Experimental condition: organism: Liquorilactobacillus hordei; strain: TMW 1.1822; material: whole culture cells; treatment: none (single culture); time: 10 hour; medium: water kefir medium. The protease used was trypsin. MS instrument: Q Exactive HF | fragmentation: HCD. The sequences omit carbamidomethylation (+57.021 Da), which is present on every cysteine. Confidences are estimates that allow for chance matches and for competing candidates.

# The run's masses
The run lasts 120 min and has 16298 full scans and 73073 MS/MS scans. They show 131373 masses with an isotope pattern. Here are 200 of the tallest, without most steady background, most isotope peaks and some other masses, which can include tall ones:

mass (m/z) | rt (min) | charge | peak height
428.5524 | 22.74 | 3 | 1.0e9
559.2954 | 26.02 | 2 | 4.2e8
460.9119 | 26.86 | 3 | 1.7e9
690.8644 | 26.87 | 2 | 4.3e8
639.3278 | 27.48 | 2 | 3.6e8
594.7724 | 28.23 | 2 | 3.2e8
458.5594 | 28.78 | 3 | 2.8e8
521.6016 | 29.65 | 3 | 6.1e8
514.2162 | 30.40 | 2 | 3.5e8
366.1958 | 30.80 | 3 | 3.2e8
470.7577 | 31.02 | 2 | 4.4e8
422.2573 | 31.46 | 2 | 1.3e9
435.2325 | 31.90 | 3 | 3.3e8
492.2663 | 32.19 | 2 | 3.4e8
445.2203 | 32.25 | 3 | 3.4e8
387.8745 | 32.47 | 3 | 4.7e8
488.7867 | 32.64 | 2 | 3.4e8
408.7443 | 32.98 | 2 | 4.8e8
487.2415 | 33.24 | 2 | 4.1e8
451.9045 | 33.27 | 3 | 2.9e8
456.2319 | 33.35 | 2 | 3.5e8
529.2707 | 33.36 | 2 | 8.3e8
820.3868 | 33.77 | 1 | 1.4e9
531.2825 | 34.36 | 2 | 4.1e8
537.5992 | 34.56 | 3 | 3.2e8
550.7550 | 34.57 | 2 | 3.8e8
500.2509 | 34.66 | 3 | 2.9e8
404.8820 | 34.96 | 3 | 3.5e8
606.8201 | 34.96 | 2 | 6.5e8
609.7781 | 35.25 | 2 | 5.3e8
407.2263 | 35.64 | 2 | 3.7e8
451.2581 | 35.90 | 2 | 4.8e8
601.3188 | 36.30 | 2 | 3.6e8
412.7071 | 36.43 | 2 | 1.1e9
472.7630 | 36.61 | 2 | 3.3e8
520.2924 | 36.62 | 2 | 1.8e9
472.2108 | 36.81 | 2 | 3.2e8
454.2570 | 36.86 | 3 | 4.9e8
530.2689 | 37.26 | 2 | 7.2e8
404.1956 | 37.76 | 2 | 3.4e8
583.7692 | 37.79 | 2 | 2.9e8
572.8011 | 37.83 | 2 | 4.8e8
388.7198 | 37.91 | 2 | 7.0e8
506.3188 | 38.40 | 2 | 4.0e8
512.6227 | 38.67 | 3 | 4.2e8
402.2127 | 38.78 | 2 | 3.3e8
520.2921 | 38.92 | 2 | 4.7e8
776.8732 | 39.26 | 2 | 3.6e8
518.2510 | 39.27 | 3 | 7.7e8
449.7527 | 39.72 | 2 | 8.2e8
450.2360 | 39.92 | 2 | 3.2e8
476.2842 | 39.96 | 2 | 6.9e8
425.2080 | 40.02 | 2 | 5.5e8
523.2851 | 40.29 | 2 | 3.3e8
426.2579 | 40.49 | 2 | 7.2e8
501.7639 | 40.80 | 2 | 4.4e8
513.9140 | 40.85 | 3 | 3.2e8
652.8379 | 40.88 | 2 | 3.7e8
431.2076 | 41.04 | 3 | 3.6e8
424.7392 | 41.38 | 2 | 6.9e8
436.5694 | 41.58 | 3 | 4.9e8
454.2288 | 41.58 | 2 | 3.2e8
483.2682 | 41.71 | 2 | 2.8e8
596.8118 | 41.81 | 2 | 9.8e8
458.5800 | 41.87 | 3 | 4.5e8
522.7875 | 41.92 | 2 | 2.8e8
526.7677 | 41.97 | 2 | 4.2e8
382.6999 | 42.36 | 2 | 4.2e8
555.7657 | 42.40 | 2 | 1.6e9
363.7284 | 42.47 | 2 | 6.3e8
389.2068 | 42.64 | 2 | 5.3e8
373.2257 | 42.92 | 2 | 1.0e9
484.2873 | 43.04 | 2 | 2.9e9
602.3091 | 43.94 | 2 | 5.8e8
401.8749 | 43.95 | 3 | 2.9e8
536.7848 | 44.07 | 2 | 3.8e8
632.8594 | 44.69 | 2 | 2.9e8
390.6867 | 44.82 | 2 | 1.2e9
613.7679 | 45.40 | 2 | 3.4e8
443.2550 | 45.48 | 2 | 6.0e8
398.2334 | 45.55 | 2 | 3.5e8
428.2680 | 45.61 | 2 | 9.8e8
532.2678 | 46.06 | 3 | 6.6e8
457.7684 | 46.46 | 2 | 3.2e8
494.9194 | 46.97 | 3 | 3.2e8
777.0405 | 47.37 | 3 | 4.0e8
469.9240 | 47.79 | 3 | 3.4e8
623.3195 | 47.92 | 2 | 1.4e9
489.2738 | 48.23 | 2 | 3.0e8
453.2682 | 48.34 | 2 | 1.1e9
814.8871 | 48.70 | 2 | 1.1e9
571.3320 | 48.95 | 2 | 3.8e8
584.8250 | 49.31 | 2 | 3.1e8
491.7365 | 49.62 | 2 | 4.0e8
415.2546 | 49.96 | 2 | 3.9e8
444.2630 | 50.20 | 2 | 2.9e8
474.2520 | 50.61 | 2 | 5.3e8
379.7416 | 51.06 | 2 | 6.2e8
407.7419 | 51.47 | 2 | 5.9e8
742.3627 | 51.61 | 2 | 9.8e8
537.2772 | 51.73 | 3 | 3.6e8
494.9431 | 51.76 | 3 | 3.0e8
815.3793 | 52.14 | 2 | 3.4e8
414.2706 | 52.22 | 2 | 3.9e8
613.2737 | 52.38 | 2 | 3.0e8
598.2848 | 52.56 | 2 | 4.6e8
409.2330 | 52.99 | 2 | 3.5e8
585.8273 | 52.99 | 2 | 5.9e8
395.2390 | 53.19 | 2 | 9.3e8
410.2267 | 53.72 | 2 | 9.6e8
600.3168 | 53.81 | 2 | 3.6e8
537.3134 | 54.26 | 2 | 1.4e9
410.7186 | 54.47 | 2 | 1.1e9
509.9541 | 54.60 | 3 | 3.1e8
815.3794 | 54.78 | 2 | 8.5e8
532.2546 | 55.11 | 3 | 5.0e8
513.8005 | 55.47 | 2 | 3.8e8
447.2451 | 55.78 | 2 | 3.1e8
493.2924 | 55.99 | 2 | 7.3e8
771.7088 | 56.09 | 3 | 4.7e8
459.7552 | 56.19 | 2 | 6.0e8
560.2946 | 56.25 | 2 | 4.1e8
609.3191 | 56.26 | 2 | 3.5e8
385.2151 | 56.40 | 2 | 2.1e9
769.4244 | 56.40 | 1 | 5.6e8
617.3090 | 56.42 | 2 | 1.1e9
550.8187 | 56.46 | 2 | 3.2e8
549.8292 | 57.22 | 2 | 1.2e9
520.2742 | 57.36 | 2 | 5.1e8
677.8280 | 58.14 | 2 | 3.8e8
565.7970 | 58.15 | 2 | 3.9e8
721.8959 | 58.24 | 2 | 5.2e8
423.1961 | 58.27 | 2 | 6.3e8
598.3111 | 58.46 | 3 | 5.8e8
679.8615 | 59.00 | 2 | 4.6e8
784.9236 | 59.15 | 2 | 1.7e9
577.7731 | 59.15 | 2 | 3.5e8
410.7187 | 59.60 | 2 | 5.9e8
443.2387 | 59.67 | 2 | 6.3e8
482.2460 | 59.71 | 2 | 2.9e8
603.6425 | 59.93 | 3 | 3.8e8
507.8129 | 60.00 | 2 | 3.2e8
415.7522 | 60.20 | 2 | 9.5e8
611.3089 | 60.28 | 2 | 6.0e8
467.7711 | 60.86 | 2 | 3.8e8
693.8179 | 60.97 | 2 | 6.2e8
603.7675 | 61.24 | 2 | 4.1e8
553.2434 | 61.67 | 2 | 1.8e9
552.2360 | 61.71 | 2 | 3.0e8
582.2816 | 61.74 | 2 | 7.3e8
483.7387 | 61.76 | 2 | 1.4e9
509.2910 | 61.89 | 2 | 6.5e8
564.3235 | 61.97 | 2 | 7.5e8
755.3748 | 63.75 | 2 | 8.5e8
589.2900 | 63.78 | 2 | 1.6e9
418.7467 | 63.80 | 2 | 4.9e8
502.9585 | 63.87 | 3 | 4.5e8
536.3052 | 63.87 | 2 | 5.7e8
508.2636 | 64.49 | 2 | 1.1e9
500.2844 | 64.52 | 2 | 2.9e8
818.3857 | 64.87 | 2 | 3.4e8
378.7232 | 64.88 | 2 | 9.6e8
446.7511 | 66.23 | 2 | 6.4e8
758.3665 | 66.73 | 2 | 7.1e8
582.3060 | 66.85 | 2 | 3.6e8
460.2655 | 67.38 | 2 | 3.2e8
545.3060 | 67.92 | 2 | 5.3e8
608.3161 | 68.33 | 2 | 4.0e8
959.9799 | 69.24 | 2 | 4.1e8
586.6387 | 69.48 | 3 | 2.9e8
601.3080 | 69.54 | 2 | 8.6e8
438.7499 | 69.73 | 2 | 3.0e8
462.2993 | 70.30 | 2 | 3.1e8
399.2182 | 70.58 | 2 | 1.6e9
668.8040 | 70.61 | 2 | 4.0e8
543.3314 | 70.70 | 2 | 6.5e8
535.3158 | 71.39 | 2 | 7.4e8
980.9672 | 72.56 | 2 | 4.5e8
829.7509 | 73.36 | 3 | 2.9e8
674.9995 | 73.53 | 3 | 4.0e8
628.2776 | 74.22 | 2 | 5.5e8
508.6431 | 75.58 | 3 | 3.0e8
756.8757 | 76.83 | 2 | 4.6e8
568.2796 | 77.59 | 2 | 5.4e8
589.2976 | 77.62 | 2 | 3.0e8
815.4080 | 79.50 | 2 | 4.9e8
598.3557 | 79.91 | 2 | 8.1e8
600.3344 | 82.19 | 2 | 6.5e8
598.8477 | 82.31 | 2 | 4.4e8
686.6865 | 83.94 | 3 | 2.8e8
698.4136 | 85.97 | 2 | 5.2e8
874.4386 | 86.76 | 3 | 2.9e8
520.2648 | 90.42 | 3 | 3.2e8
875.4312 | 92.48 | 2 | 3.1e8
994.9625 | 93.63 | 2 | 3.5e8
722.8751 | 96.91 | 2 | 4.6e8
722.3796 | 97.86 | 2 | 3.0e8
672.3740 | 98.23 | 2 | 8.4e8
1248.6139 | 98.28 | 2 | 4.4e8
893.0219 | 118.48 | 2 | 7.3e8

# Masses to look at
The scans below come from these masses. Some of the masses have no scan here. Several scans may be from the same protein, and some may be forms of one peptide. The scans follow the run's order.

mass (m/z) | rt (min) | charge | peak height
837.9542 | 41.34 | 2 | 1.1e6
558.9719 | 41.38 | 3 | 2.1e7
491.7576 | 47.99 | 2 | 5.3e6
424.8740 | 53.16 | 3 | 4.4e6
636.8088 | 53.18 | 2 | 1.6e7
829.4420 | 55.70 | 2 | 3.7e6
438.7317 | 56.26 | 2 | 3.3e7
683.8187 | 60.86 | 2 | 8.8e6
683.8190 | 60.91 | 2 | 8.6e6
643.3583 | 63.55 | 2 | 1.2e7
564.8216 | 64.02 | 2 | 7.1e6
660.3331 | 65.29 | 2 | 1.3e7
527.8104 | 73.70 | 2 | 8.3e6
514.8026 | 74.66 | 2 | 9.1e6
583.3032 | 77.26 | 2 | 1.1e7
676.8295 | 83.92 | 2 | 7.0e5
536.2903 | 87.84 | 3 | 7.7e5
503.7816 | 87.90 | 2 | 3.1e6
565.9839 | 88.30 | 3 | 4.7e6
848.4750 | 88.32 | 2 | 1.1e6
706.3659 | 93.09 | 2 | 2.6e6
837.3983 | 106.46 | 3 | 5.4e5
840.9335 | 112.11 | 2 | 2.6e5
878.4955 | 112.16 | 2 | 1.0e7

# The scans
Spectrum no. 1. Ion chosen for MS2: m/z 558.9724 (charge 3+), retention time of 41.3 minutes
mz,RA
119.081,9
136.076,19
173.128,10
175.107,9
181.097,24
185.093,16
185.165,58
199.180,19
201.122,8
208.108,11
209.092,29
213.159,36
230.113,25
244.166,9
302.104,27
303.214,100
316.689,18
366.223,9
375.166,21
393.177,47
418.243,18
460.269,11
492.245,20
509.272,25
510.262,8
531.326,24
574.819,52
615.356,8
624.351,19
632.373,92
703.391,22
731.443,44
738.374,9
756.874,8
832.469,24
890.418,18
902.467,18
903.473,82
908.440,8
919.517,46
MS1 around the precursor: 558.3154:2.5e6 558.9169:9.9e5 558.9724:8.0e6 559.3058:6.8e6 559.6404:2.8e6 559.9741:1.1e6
Assignments: 173.128 internal-TV-CO | 201.122 internal-TV | 208.108 b2-H2O | 209.092 b2-NH3 | 230.113 internal-TQ | 303.214 y2 | 316.689 y5 2+ | 366.223 y6 2+ | 418.243 y3 | 460.269 y8 2+ | 509.272 b5-H2O | 510.262 b5-NH3 | 531.326 y4 | 574.819 y10 2+ | 624.351 y11 2+ | 632.373 y5 | 731.443 y6 | 738.374 b7-H2O | 919.517 y8
Leading candidate: QPTTVTQSTVTIDKR
Reliability: near certain
Source protein: Glutathione S-transferase (BSQ49_11970, A0A3Q8CTU5, Liquorilactobacillus hordei)

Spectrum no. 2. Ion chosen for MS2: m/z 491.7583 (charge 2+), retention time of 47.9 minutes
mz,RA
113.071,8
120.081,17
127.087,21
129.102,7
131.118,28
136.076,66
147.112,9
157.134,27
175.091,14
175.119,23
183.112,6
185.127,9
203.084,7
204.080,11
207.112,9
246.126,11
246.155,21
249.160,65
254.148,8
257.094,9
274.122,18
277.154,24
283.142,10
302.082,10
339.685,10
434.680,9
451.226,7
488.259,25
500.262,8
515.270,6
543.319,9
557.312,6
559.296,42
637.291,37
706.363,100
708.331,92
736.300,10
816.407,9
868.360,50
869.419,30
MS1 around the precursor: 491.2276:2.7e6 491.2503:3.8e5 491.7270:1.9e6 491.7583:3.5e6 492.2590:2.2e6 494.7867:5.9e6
Assignments: 120.081 Imm-F | 136.076 Imm-Y | 175.119 y1 | 249.160 a2 | 277.154 b2 | 488.259 y4 | 559.296 y5 | 706.363 y6 | 869.419 y7
Leading candidate: IYFAANQR
Reliability: near certain
Source protein: HAD family hydrolase (BSQ49_04665, A0A3S6QNL5, Liquorilactobacillus hordei)

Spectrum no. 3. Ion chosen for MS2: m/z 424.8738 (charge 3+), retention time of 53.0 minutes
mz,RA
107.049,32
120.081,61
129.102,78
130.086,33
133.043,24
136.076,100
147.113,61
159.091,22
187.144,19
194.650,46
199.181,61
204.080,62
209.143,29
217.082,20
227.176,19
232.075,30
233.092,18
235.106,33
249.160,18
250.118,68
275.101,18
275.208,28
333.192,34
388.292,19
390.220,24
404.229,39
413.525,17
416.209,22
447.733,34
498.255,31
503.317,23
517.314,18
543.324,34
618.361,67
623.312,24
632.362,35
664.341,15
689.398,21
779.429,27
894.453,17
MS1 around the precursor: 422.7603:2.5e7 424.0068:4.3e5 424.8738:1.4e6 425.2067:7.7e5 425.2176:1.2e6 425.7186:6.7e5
Assignments: 120.081 Imm-F | 129.102 y1-H2O | 130.086 y1-NH3 | 136.076 Imm-Y | 147.113 y1 | 194.650 y3 2+ | 217.082 internal-TD | 250.118 a2 | 275.208 y2 | 388.292 y3 | 390.220 y6 2+ | 447.733 y7 2+ | 498.255 y8 2+ | 503.317 y4 | 632.362 y5 | 779.429 y6 | 894.453 y7
Leading candidate: NYTDFEDIKK
Reliability: near certain
Source protein: Glutathione S-transferase (BSQ49_11970, A0A3Q8CTU5, Liquorilactobacillus hordei)

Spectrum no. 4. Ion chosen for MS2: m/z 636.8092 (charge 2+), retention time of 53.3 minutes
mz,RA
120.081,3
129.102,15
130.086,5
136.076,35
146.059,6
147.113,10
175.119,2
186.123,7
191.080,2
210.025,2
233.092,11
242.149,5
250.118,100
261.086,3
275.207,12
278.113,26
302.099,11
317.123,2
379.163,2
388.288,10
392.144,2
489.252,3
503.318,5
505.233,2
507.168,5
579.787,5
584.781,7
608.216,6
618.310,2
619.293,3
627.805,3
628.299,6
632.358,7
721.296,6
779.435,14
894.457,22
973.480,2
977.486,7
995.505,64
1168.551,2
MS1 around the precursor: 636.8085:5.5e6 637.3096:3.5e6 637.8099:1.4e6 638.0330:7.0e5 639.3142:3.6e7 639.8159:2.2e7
Same neutral mass as scan 3, at another charge and at about the same time. Recurring here: scan 3's y1, y2, y3, y4, y5, y6 and y7.
Assignments: 120.081 Imm-F | 129.102 y1-H2O | 130.086 y1-NH3 | 136.076 Imm-Y | 147.113 y1 | 250.118 a2 | 261.086 b2-NH3 | 275.207 y2 | 278.113 b2 | 379.163 b3 | 388.288 y3 | 392.144 internal-DFE | 489.252 y8-H2O 2+ | 503.318 y4 | 505.233 internal-FEDI | 507.168 internal-DFED | 579.787 y9 2+ | 627.805 parent-H2O 2+ | 628.299 parent-NH3 2+ | 632.358 y5 | 779.435 y6 | 894.457 y7 | 977.486 y8-H2O | 995.505 y8
Leading candidate: NYTDFEDIKK
Reliability: near certain
Source protein: Glutathione S-transferase (BSQ49_11970, A0A3Q8CTU5, Liquorilactobacillus hordei)

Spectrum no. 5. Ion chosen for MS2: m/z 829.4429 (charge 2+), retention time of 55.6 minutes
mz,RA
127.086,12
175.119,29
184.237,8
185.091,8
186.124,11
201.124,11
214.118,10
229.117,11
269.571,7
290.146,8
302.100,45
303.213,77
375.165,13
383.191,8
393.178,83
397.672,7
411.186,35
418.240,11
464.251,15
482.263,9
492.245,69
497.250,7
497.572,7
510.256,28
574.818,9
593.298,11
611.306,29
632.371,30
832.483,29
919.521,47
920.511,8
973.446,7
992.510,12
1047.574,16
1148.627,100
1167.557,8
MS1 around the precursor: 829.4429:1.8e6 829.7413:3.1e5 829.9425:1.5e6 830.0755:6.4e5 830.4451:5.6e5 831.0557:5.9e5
Relative to scan 1, the neutral mass is about 17.02 Da lighter. The peaks in common include that scan's y2, y3, y5, y8 and y10 2+.
Assignments: 175.119 y1 | 201.124 internal-TV | 229.117 internal-ID | 303.213 y2 | 383.191 a4 | 393.178 b4-H2O | 411.186 b4 | 418.240 y3 | 482.263 a5 | 492.245 b5-H2O | 510.256 b5 | 574.818 y10 2+ | 593.298 b6-H2O | 611.306 b6 | 632.371 y5 | 832.483 y7 | 919.521 y8 | 1047.574 y9 | 1148.627 y10
Leading candidate: [-17.0265]-QPTTVTQSTVTIDKR
Reliability: near certain
Source protein: Glutathione S-transferase (BSQ49_11970, A0A3Q8CTU5, Liquorilactobacillus hordei)

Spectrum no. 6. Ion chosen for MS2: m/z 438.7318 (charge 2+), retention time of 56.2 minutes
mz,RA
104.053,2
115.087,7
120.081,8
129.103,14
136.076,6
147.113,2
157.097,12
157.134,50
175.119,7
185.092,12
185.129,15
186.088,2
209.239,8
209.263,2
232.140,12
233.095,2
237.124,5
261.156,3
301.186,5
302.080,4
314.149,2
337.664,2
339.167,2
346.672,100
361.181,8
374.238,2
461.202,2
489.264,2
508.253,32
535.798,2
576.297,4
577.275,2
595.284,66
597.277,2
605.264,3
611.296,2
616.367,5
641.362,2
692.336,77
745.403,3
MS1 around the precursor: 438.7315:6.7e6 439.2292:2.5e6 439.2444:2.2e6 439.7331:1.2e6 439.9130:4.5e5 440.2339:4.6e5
Assignments: 120.081 Imm-F | 157.097 internal-PS-CO | 157.134 a2 | 175.119 y1 | 185.092 internal-PS | 185.129 b2 | 232.140 y2 | 337.664 y6-H2O 2+ | 346.672 y6 2+ | 361.181 y3 | 461.202 internal-PSFE | 508.253 y4 | 577.275 y5-H2O | 595.284 y5 | 692.336 y6
Leading candidate: ALPSFEGR
Reliability: near certain
Source protein: Glutathione S-transferase (BSQ49_11970, A0A3Q8CTU5, Liquorilactobacillus hordei)
Another precursor seems to contribute: ANLKVDVSDLNK/3 at m/z 439.25, with 147.113 y1 | 186.088 b2 | 261.156 y2 | 374.238 y3 | 489.264 y4 | 576.297 y5 | 641.362 b6

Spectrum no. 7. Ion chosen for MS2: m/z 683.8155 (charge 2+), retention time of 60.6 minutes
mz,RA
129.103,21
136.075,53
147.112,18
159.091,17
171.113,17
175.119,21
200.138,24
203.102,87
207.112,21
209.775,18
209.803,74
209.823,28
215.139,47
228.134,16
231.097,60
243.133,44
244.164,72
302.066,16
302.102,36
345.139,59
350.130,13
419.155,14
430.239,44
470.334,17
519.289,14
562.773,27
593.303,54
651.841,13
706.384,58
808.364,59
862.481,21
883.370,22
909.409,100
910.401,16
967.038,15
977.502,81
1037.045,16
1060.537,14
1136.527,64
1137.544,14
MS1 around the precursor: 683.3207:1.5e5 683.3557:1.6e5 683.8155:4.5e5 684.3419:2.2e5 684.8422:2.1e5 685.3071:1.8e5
Assignments: 129.103 y1-H2O | 147.112 y1 | 203.102 a2 | 231.097 b2 | 244.164 y2 | 345.139 b3 | 519.289 y4 | 808.364 y6 | 909.409 y7 | 1136.527 y9
Leading candidate: TENLTCEFQPK
Reliability: near certain
Source protein: Glutathione S-transferase (BSQ49_11970, A0A3Q8CTU5, Liquorilactobacillus hordei)

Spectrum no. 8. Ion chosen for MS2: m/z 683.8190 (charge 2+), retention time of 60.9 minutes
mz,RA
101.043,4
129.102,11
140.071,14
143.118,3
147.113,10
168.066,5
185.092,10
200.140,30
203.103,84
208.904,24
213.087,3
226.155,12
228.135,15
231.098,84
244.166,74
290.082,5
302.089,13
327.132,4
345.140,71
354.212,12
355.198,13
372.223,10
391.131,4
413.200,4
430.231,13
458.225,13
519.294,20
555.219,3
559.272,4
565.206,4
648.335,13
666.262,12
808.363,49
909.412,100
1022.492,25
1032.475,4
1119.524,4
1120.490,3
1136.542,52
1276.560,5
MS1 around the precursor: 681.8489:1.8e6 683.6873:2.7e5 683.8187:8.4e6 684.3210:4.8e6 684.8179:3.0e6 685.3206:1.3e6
The same precursor as scan 7 and at about the same time. Recurring here: that scan's b2, b3, y1, y2, y4, y6, y7 and y9.
Assignments: 129.102 y1-H2O | 147.113 y1 | 200.140 internal-NL-CO | 203.103 a2 | 213.087 b2-H2O | 226.155 y2-H2O | 228.135 internal-NL | 231.098 b2 | 244.166 y2 | 290.082 internal-CE | 327.132 b3-H2O | 345.140 b3 | 354.212 y3-H2O | 355.198 y3-NH3 | 372.223 y3 | 391.131 internal-TCE | 430.231 a4 | 458.225 b4 | 519.294 y4 | 559.272 b5 | 565.206 internal-CEFQ | 648.335 y5 | 808.363 y6 | 909.412 y7 | 1022.492 y8 | 1119.524 y9-NH3 | 1136.542 y9
Leading candidate: TENLTCEFQPK
Reliability: near certain
Source protein: Glutathione S-transferase (BSQ49_11970, A0A3Q8CTU5, Liquorilactobacillus hordei)

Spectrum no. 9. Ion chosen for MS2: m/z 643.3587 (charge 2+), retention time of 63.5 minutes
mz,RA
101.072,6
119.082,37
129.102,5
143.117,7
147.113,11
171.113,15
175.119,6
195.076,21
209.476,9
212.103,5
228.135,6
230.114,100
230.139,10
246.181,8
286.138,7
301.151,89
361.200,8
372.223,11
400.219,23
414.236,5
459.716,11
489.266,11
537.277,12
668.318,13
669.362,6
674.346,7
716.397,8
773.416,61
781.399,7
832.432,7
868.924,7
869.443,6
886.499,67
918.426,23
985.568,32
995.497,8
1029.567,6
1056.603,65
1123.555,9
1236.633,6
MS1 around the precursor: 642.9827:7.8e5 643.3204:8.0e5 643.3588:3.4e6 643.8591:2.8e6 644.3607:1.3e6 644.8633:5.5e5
Assignments: 101.072 Imm-Q | 129.102 y1-H2O | 143.117 internal-AV-CO | 147.113 y1 | 171.113 internal-AV | 212.103 b2-H2O | 228.135 internal-NL | 230.114 b2 | 246.181 y2 | 301.151 b3 | 372.223 a4 | 400.219 b4 | 489.266 y4 | 716.397 y6 | 773.416 y7 | 886.499 y8 | 985.568 y9 | 1056.603 y10
Leading candidate: TQAVLGNLNEVK
Reliability: near certain
Source protein: HAD family hydrolase (BSQ49_04665, A0A3S6QNL5, Liquorilactobacillus hordei)

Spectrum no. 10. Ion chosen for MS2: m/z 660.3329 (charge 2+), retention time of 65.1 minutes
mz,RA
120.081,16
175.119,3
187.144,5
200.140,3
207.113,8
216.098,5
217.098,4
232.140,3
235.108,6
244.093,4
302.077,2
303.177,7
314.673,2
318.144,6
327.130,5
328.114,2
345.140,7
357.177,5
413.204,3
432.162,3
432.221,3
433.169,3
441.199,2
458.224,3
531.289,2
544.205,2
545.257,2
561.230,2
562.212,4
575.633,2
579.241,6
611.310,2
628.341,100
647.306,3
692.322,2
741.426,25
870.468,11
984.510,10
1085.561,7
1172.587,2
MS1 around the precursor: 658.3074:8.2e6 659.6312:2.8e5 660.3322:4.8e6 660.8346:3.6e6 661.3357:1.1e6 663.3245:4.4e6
Assignments: 120.081 Imm-F | 175.119 y1 | 207.113 a2 | 216.098 internal-TN | 217.098 b2-H2O | 232.140 y2 | 235.108 b2 | 244.093 internal-NE | 303.177 y3 | 314.673 y6 2+ | 318.144 b3-H2O | 327.130 internal-TNE-H2O | 345.140 internal-TNE | 357.177 internal-NEL | 432.221 y4 | 433.169 b4-NH3 | 458.224 internal-TNEL | 531.289 y5 | 561.230 b5-H2O | 562.212 b5-NH3 | 579.241 b5 | 611.310 y6-NH3 | 628.341 y6 | 692.322 b6 | 741.426 y7 | 870.468 y8 | 984.510 y9 | 1085.561 y10 | 1172.587 y11
Leading candidate: FSTNELPVEAGR
Reliability: near certain
Source protein: Glutathione S-transferase (BSQ49_11970, A0A3Q8CTU5, Liquorilactobacillus hordei)

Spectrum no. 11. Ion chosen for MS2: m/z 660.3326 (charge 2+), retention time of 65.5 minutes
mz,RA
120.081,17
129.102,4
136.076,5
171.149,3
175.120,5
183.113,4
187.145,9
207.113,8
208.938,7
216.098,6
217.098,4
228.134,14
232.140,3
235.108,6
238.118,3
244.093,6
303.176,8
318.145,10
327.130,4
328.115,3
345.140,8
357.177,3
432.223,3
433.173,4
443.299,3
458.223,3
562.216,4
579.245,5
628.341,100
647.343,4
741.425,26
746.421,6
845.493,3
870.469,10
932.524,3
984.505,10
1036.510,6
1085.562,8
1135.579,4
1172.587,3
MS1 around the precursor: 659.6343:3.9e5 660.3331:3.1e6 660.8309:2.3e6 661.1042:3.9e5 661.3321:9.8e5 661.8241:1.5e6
Same precursor as scan 10 and at about the same time. Recurring here: scan 10's y3, y4, y6, y7, y8, y9, y10 and y11.
Assignments: 120.081 Imm-F | 175.120 y1 | 207.113 a2 | 216.098 internal-TN | 217.098 b2-H2O | 232.140 y2 | 235.108 b2 | 244.093 internal-NE | 303.176 y3 | 318.145 b3-H2O | 327.130 internal-TNE-H2O | 345.140 internal-TNE | 357.177 internal-NEL | 432.223 y4 | 433.173 b4-NH3 | 458.223 internal-TNEL | 562.216 b5-NH3 | 579.245 b5 | 628.341 y6 | 741.425 y7 | 870.469 y8 | 984.505 y9 | 1085.562 y10 | 1172.587 y11
Leading candidate: FSTNELPVEAGR
Reliability: near certain
Source protein: Glutathione S-transferase (BSQ49_11970, A0A3Q8CTU5, Liquorilactobacillus hordei)

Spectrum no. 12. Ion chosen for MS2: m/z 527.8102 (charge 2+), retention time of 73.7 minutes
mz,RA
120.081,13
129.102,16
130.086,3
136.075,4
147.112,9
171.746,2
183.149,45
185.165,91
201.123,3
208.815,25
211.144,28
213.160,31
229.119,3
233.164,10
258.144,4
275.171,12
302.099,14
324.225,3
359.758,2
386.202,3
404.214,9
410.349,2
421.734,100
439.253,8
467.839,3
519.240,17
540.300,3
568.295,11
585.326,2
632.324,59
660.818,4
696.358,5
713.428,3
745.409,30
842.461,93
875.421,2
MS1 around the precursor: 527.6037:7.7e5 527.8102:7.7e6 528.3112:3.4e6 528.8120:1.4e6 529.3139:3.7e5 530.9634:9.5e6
Assignments: 129.102 y1-H2O | 130.086 y1-NH3 | 147.112 y1 | 183.149 internal-IP-CO | 185.165 a2 | 201.123 internal-LD-CO | 211.144 internal-IP | 213.160 b2 | 229.119 internal-LD | 258.144 y2-NH3 | 275.171 y2 | 324.225 internal-IPL | 386.202 y3-H2O | 404.214 y3 | 421.734 y7 2+ | 439.253 internal-PLLD | 519.240 y4 | 568.295 internal-PLLDE | 632.324 y5 | 696.358 internal-PLLDEQ | 745.409 y6 | 842.461 y7
Leading candidate: VIPLLDEQK
Reliability: near certain
Source protein: Glutathione S-transferase (BSQ49_11970, A0A3Q8CTU5, Liquorilactobacillus hordei)

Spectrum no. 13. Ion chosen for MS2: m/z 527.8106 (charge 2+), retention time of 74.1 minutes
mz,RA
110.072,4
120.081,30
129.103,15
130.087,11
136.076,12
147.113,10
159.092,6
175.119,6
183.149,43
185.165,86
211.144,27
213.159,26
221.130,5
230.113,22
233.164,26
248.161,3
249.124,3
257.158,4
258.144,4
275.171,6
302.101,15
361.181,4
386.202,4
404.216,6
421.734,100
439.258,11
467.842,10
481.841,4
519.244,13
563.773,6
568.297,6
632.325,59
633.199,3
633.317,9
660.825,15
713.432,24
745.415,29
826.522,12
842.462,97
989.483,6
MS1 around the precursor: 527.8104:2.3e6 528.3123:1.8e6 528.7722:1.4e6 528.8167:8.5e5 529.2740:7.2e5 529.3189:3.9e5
Same precursor as scan 12 and at about the same time. The peaks in common include that scan's y1, y2, y3, y4, y5, y6, y7 and y7 2+.
Assignments: 129.103 y1-H2O | 130.087 y1-NH3 | 147.113 y1 | 183.149 internal-IP-CO | 185.165 a2 | 211.144 internal-IP | 213.159 b2 | 258.144 y2-NH3 | 275.171 y2 | 386.202 y3-H2O | 404.216 y3 | 421.734 y7 2+ | 439.258 internal-PLLD | 519.244 y4 | 568.297 internal-PLLDE | 632.325 y5 | 745.415 y6 | 842.462 y7
Leading candidate: VIPLLDEQK
Reliability: near certain
Source protein: Glutathione S-transferase (BSQ49_11970, A0A3Q8CTU5, Liquorilactobacillus hordei)

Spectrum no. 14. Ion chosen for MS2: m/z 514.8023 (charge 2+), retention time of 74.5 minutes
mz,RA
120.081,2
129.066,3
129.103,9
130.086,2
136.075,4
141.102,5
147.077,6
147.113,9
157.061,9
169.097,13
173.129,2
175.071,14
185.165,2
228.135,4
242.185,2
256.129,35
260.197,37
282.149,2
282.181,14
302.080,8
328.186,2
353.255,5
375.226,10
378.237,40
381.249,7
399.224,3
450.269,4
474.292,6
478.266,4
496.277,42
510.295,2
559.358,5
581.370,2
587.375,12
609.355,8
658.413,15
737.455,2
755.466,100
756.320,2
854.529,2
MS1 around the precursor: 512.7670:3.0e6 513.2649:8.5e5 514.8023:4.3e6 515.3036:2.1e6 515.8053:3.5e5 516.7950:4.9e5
Assignments: 129.103 y1-H2O | 130.086 y1-NH3 | 141.102 internal-PA-CO | 147.077 a2 | 147.113 y1 | 157.061 b2-H2O | 169.097 internal-PA | 175.071 b2 | 242.185 y2-H2O | 256.129 b3-H2O | 260.197 y2 | 282.181 internal-PAL | 328.186 internal-LVD | 375.226 y3 | 378.237 y7 2+ | 381.249 internal-VPAL | 399.224 internal-ALVD | 474.292 y4 | 496.277 internal-PALVD | 587.375 y5 | 658.413 y6 | 737.455 y7-H2O | 755.466 y7 | 854.529 y8
Leading candidate: SSVPALVDIK
Reliability: near certain
Source protein: Glutathione S-transferase (BSQ49_11970, A0A3Q8CTU5, Liquorilactobacillus hordei)

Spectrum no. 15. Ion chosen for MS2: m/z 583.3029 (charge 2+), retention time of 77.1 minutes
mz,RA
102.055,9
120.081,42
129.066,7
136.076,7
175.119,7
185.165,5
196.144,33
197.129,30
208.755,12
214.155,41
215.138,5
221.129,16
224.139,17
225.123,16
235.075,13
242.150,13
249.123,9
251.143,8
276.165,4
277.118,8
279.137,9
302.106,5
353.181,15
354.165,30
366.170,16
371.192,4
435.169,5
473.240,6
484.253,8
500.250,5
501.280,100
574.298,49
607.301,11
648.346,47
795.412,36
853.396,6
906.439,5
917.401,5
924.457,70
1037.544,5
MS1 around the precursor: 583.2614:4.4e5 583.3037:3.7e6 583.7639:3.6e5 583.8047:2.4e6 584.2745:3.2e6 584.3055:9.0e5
Assignments: 102.055 Imm-E | 120.081 Imm-F | 175.119 y1 | 214.155 a2 | 224.139 b2-H2O | 225.123 b2-NH3 | 242.150 b2 | 249.123 internal-EF-CO | 251.143 y4 2+ | 276.165 y2 | 277.118 internal-EF | 353.181 b3-H2O | 354.165 b3-NH3 | 371.192 b3 | 484.253 y4-NH3 | 500.250 b4-H2O | 501.280 y4 | 574.298 parent-H2O 2+ | 648.346 y5 | 795.412 y6 | 906.439 y7-H2O | 924.457 y7 | 1037.544 y8
Leading candidate: QIEFFPQTR
Reliability: near certain
Source protein: Glutathione S-transferase (BSQ49_11970, A0A3Q8CTU5, Liquorilactobacillus hordei)

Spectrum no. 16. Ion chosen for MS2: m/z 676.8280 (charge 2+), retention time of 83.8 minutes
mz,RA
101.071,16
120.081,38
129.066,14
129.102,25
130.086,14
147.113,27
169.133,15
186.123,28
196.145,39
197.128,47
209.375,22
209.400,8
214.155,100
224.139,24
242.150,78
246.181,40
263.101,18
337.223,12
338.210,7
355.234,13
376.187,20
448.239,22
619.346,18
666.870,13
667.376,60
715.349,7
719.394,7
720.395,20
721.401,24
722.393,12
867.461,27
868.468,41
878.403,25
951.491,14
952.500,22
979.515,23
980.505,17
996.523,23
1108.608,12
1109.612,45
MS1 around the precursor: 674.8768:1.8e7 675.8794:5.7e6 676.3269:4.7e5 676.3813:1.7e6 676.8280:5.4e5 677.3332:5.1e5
Assignments: 101.071 Imm-Q | 120.081 Imm-F | 129.102 y1-H2O | 130.086 y1-NH3 | 147.113 y1 | 263.101 b2 | 376.187 b3 | 715.349 y5 | 878.403 y6
Leading candidate: FDLVYYYQNK
Reliability: very likely
Source protein: Glutathione S-transferase (BSQ49_11970, A0A3Q8CTU5, Liquorilactobacillus hordei)

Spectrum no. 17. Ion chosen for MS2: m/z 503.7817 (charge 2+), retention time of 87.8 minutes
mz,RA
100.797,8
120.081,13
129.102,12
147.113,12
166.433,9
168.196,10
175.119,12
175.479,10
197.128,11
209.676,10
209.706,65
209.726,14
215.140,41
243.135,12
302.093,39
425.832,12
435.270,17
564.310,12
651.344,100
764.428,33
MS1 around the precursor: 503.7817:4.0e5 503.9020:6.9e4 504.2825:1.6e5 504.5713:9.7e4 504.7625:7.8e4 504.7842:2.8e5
Assignments: 120.081 Imm-F | 175.119 y1 | 215.140 a2 | 243.135 b2 | 435.270 y3 | 564.310 y4 | 651.344 y5 | 764.428 y6
Leading candidate: ELISEFIR
Reliability: near certain
Source protein: HAD family hydrolase (BSQ49_04665, A0A3S6QNL5, Liquorilactobacillus hordei)

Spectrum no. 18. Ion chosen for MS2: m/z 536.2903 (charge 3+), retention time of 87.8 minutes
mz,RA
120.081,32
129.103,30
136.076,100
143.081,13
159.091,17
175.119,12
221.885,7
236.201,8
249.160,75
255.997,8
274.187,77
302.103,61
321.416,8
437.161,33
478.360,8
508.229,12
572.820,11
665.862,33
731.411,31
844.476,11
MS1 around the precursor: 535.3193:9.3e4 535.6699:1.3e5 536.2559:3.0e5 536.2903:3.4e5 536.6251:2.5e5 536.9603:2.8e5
Assignments: 136.076 Imm-Y | 159.091 Imm-W | 175.119 y1 | 249.160 a2 | 274.187 y2 | 572.820 y10 2+ | 665.862 y11 2+ | 731.411 y6 | 844.476 y7
Leading candidate: YLWGDKLTQLDVR
Reliability: very likely
Source protein: Glutathione S-transferase (BSQ49_11970, A0A3Q8CTU5, Liquorilactobacillus hordei)

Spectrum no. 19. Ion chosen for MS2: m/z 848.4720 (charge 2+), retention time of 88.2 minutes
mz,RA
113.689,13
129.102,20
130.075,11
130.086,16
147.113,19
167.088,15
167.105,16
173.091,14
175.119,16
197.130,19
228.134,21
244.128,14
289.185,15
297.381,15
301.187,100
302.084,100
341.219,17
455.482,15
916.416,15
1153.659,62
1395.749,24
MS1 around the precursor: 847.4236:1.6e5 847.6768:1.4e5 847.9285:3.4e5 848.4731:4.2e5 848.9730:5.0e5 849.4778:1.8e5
Assignments: 129.102 y1-H2O | 130.086 y1-NH3 | 147.113 y1 | 173.091 b2 | 228.134 internal-NI | 244.128 b3 | 301.187 y3 | 1153.659 y10 | 1395.749 b13
Leading candidate: TAAADILENINRLPGK
Reliability: very likely
Source protein: Glutathione S-transferase (BSQ49_11970, A0A3Q8CTU5, Liquorilactobacillus hordei)

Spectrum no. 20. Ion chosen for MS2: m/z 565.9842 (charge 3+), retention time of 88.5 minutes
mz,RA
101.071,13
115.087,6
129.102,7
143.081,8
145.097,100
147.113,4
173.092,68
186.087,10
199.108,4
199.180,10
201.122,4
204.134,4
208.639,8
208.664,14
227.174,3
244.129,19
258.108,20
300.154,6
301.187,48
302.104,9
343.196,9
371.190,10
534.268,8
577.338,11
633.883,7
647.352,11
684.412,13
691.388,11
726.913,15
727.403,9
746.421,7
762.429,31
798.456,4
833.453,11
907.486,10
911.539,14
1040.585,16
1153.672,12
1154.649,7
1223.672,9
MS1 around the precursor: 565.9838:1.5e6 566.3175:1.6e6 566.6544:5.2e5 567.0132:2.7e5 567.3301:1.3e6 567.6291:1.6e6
The same neutral mass as scan 19, at another charge and at about the same time. The peaks in common include that scan's b2, b3, y1, y3 and y10.
Assignments: 115.087 internal-AA-CO | 129.102 y1-H2O | 143.081 internal-AA | 145.097 a2 | 147.113 y1 | 173.092 b2 | 199.180 internal-IL-CO | 204.134 y2 | 227.174 internal-IL | 244.129 b3 | 258.108 internal-AAD | 300.154 internal-ADI | 301.187 y3 | 371.190 internal-AADI | 577.338 y10 2+ | 633.883 y11 2+ | 684.412 y6 | 691.388 y12 2+ | 726.913 y13 2+ | 762.429 y14 2+ | 911.539 y8 | 1040.585 y9 | 1153.672 y10
Leading candidate: TAAADILENINRLPGK
Reliability: near certain
Source protein: Glutathione S-transferase (BSQ49_11970, A0A3Q8CTU5, Liquorilactobacillus hordei)
Another precursor seems to contribute: ANLSVLMLDR/2 at m/z 566.31, with 186.087 b2 | 534.268 y4 | 647.352 y5 | 746.421 y6 | 833.453 y7

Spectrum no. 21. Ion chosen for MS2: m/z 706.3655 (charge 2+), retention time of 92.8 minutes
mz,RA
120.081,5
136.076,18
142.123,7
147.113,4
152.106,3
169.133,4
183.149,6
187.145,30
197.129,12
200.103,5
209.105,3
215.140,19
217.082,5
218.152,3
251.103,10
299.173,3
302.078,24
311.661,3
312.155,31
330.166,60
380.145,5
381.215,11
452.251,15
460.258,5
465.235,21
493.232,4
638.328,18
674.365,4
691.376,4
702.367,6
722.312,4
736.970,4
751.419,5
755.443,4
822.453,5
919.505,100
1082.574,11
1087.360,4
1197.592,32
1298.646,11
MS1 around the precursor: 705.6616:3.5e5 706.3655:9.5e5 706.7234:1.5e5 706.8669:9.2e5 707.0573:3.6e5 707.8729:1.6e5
Assignments: 136.076 Imm-Y | 147.113 y1 | 187.145 a2 | 197.129 b2-H2O | 215.140 b2 | 217.082 internal-TD | 218.152 y2 | 312.155 b3-H2O | 330.166 b3 | 380.145 internal-TDY | 381.215 y3 | 452.251 y4 | 460.258 y8 2+ | 465.235 a4 | 493.232 b4 | 638.328 y5 | 702.367 internal-PALWAY | 751.419 y6 | 822.453 y7 | 919.505 y8 | 1082.574 y9 | 1197.592 y10 | 1298.646 y11
Leading candidate: LTDYPALWAYAK
Reliability: near certain
Source protein: Glutathione S-transferase (BSQ49_11970, A0A3Q8CTU5, Liquorilactobacillus hordei)

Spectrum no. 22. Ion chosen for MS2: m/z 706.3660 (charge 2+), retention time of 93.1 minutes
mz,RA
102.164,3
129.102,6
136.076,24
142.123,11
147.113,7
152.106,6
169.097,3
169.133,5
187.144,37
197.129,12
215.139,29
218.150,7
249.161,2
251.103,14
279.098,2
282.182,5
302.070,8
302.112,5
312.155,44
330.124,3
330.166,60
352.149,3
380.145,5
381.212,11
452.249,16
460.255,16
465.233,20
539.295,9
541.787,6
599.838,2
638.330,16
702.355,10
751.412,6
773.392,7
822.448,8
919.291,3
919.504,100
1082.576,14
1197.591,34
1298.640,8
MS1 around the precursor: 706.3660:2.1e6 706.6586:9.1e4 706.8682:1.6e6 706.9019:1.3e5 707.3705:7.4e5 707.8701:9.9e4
The same precursor as scan 21 and at about the same time. The peaks in common include that scan's y5, y6, y7, y8, y8 2+, y9, y10 and y11.
Assignments: 129.102 y1-H2O | 136.076 Imm-Y | 147.113 y1 | 169.097 internal-PA | 187.144 a2 | 197.129 b2-H2O | 215.139 b2 | 218.150 y2 | 251.103 internal-DY-CO | 279.098 internal-DY | 282.182 internal-PAL | 312.155 b3-H2O | 330.166 b3 | 380.145 internal-TDY | 381.212 y3 | 452.249 y4 | 460.255 y8 2+ | 539.295 internal-PALWA | 541.787 y9 2+ | 638.330 y5 | 702.355 internal-PALWAY | 751.412 y6 | 822.448 y7 | 919.504 y8 | 1082.576 y9 | 1197.591 y10 | 1298.640 y11
Leading candidate: LTDYPALWAYAK
Reliability: near certain
Source protein: Glutathione S-transferase (BSQ49_11970, A0A3Q8CTU5, Liquorilactobacillus hordei)

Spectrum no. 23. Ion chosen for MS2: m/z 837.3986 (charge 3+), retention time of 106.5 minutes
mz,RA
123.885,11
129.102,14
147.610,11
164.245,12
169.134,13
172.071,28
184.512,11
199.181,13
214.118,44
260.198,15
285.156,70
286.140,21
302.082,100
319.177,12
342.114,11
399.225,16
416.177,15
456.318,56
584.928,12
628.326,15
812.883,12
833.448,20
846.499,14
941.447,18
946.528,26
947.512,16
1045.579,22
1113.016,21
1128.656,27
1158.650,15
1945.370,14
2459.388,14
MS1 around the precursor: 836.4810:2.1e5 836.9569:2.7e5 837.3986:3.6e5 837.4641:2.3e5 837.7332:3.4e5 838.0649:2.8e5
Assignments: 129.102 y1-H2O | 172.071 b2 | 260.198 y2 | 285.156 b3 | 456.318 y4 | 1113.016 y18 2+
Leading candidate: NGIQTDWWFGERDDFADPVLK selected as M+1
Reliability: toss-up
Source protein: Glutathione S-transferase (BSQ49_11970, A0A3Q8CTU5, Liquorilactobacillus hordei), if the peptide is right

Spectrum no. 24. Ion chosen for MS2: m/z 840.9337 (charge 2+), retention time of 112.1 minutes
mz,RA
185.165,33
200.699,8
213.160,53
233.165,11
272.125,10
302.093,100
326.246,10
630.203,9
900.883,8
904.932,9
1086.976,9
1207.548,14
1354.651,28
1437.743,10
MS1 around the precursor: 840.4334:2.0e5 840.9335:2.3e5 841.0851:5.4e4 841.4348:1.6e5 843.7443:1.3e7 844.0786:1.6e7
Assignments: 185.165 a2 | 213.160 b2 | 326.246 b3 | 1207.548 y11
Leading candidate: LVIFDMDGLVVDSEK selected as M+1
Reliability: toss-up
Source protein: HAD family hydrolase (BSQ49_04665, A0A3S6QNL5, Liquorilactobacillus hordei), if the peptide is right

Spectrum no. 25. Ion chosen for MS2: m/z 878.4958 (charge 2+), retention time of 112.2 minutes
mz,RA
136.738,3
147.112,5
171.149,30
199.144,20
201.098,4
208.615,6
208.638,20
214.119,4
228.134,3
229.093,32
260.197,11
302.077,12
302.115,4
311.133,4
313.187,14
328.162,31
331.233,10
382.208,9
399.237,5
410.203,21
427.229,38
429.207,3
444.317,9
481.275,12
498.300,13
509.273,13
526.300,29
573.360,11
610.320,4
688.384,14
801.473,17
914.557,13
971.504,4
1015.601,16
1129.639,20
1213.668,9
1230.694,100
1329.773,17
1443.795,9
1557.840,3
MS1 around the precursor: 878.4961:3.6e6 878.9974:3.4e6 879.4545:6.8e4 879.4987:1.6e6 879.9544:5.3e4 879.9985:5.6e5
Assignments: 147.112 y1 | 171.149 a2 | 199.144 b2 | 201.098 internal-NN-CO | 214.119 internal-VN | 229.093 internal-NN | 260.197 y2 | 313.187 b3 | 328.162 internal-VNN | 331.233 y3 | 399.237 a4 | 410.203 b4-NH3 | 427.229 b4 | 429.207 internal-NNVT | 444.317 y4 | 498.300 a5 | 509.273 b5-NH3 | 526.300 b5 | 573.360 y5 | 610.320 b6-NH3 | 688.384 y6 | 801.473 y7 | 914.557 y8 | 1015.601 y9 | 1129.639 y10 | 1213.668 y11-NH3 | 1230.694 y11 | 1329.773 y12 | 1443.795 y13 | 1557.840 y14
Leading candidate: VVNNVTNTLLDELALK
Reliability: near certain
Source protein: Glutathione S-transferase (BSQ49_11970, A0A3Q8CTU5, Liquorilactobacillus hordei)

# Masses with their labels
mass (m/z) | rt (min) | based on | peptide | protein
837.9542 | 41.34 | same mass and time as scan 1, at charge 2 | QPTTVTQSTVTIDKR | Glutathione S-transferase (A0A3Q8CTU5)
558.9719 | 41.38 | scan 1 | QPTTVTQSTVTIDKR | Glutathione S-transferase (A0A3Q8CTU5)
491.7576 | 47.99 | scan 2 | IYFAANQR | HAD family hydrolase (A0A3S6QNL5)
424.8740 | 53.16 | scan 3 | NYTDFEDIKK | Glutathione S-transferase (A0A3Q8CTU5)
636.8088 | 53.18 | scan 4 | NYTDFEDIKK | Glutathione S-transferase (A0A3Q8CTU5)
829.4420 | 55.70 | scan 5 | [-17.0265]-QPTTVTQSTVTIDKR | Glutathione S-transferase (A0A3Q8CTU5)
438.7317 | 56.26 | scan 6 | ALPSFEGR | Glutathione S-transferase (A0A3Q8CTU5)
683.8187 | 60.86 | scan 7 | TENLTCEFQPK | Glutathione S-transferase (A0A3Q8CTU5)
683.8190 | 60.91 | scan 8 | TENLTCEFQPK | Glutathione S-transferase (A0A3Q8CTU5)
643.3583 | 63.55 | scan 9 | TQAVLGNLNEVK | HAD family hydrolase (A0A3S6QNL5)
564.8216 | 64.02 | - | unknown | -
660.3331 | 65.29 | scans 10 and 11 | FSTNELPVEAGR | Glutathione S-transferase (A0A3Q8CTU5)
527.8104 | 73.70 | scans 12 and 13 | VIPLLDEQK | Glutathione S-transferase (A0A3Q8CTU5)
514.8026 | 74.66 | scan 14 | SSVPALVDIK | Glutathione S-transferase (A0A3Q8CTU5)
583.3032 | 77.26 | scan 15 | QIEFFPQTR | Glutathione S-transferase (A0A3Q8CTU5)
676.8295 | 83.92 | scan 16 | FDLVYYYQNK | Glutathione S-transferase (A0A3Q8CTU5)
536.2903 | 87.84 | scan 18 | YLWGDKLTQLDVR | Glutathione S-transferase (A0A3Q8CTU5)
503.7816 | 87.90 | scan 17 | ELISEFIR | HAD family hydrolase (A0A3S6QNL5)
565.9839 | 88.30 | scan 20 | TAAADILENINRLPGK | Glutathione S-transferase (A0A3Q8CTU5)
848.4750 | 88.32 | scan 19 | TAAADILENINRLPGK | Glutathione S-transferase (A0A3Q8CTU5)
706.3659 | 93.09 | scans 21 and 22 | LTDYPALWAYAK | Glutathione S-transferase (A0A3Q8CTU5)
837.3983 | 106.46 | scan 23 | NGIQTDWWFGERDDFADPVLK selected as M+1 (uncertain) | Glutathione S-transferase (A0A3Q8CTU5), if the peptide is right
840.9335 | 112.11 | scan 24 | LVIFDMDGLVVDSEK selected as M+1 (uncertain) | HAD family hydrolase (A0A3S6QNL5), if the peptide is right
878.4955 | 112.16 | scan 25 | VVNNVTNTLLDELALK | Glutathione S-transferase (A0A3Q8CTU5)

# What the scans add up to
- Scans 1, 3, 4, 5, 6, 7, 8, 10, 11, 12, 13, 14, 15, 16, 18, 19, 20, 21, 22 and 25: 13 peptides of Glutathione S-transferase (BSQ49_11970, A0A3Q8CTU5, Liquorilactobacillus hordei). These scans cover residues 2-39, 109-126, 130-145, 154-162, 168-183, 216-228, 236-245, 251-262, 272-281 and 297-305 of its 308 residues. Scan 23 may belong here too.
- Scans 2, 9 and 17: 3 peptides of HAD family hydrolase (BSQ49_04665, A0A3S6QNL5, Liquorilactobacillus hordei). These scans cover residues 20-27, 64-71 and 201-212 of its 217 residues. Scan 24 may belong here too.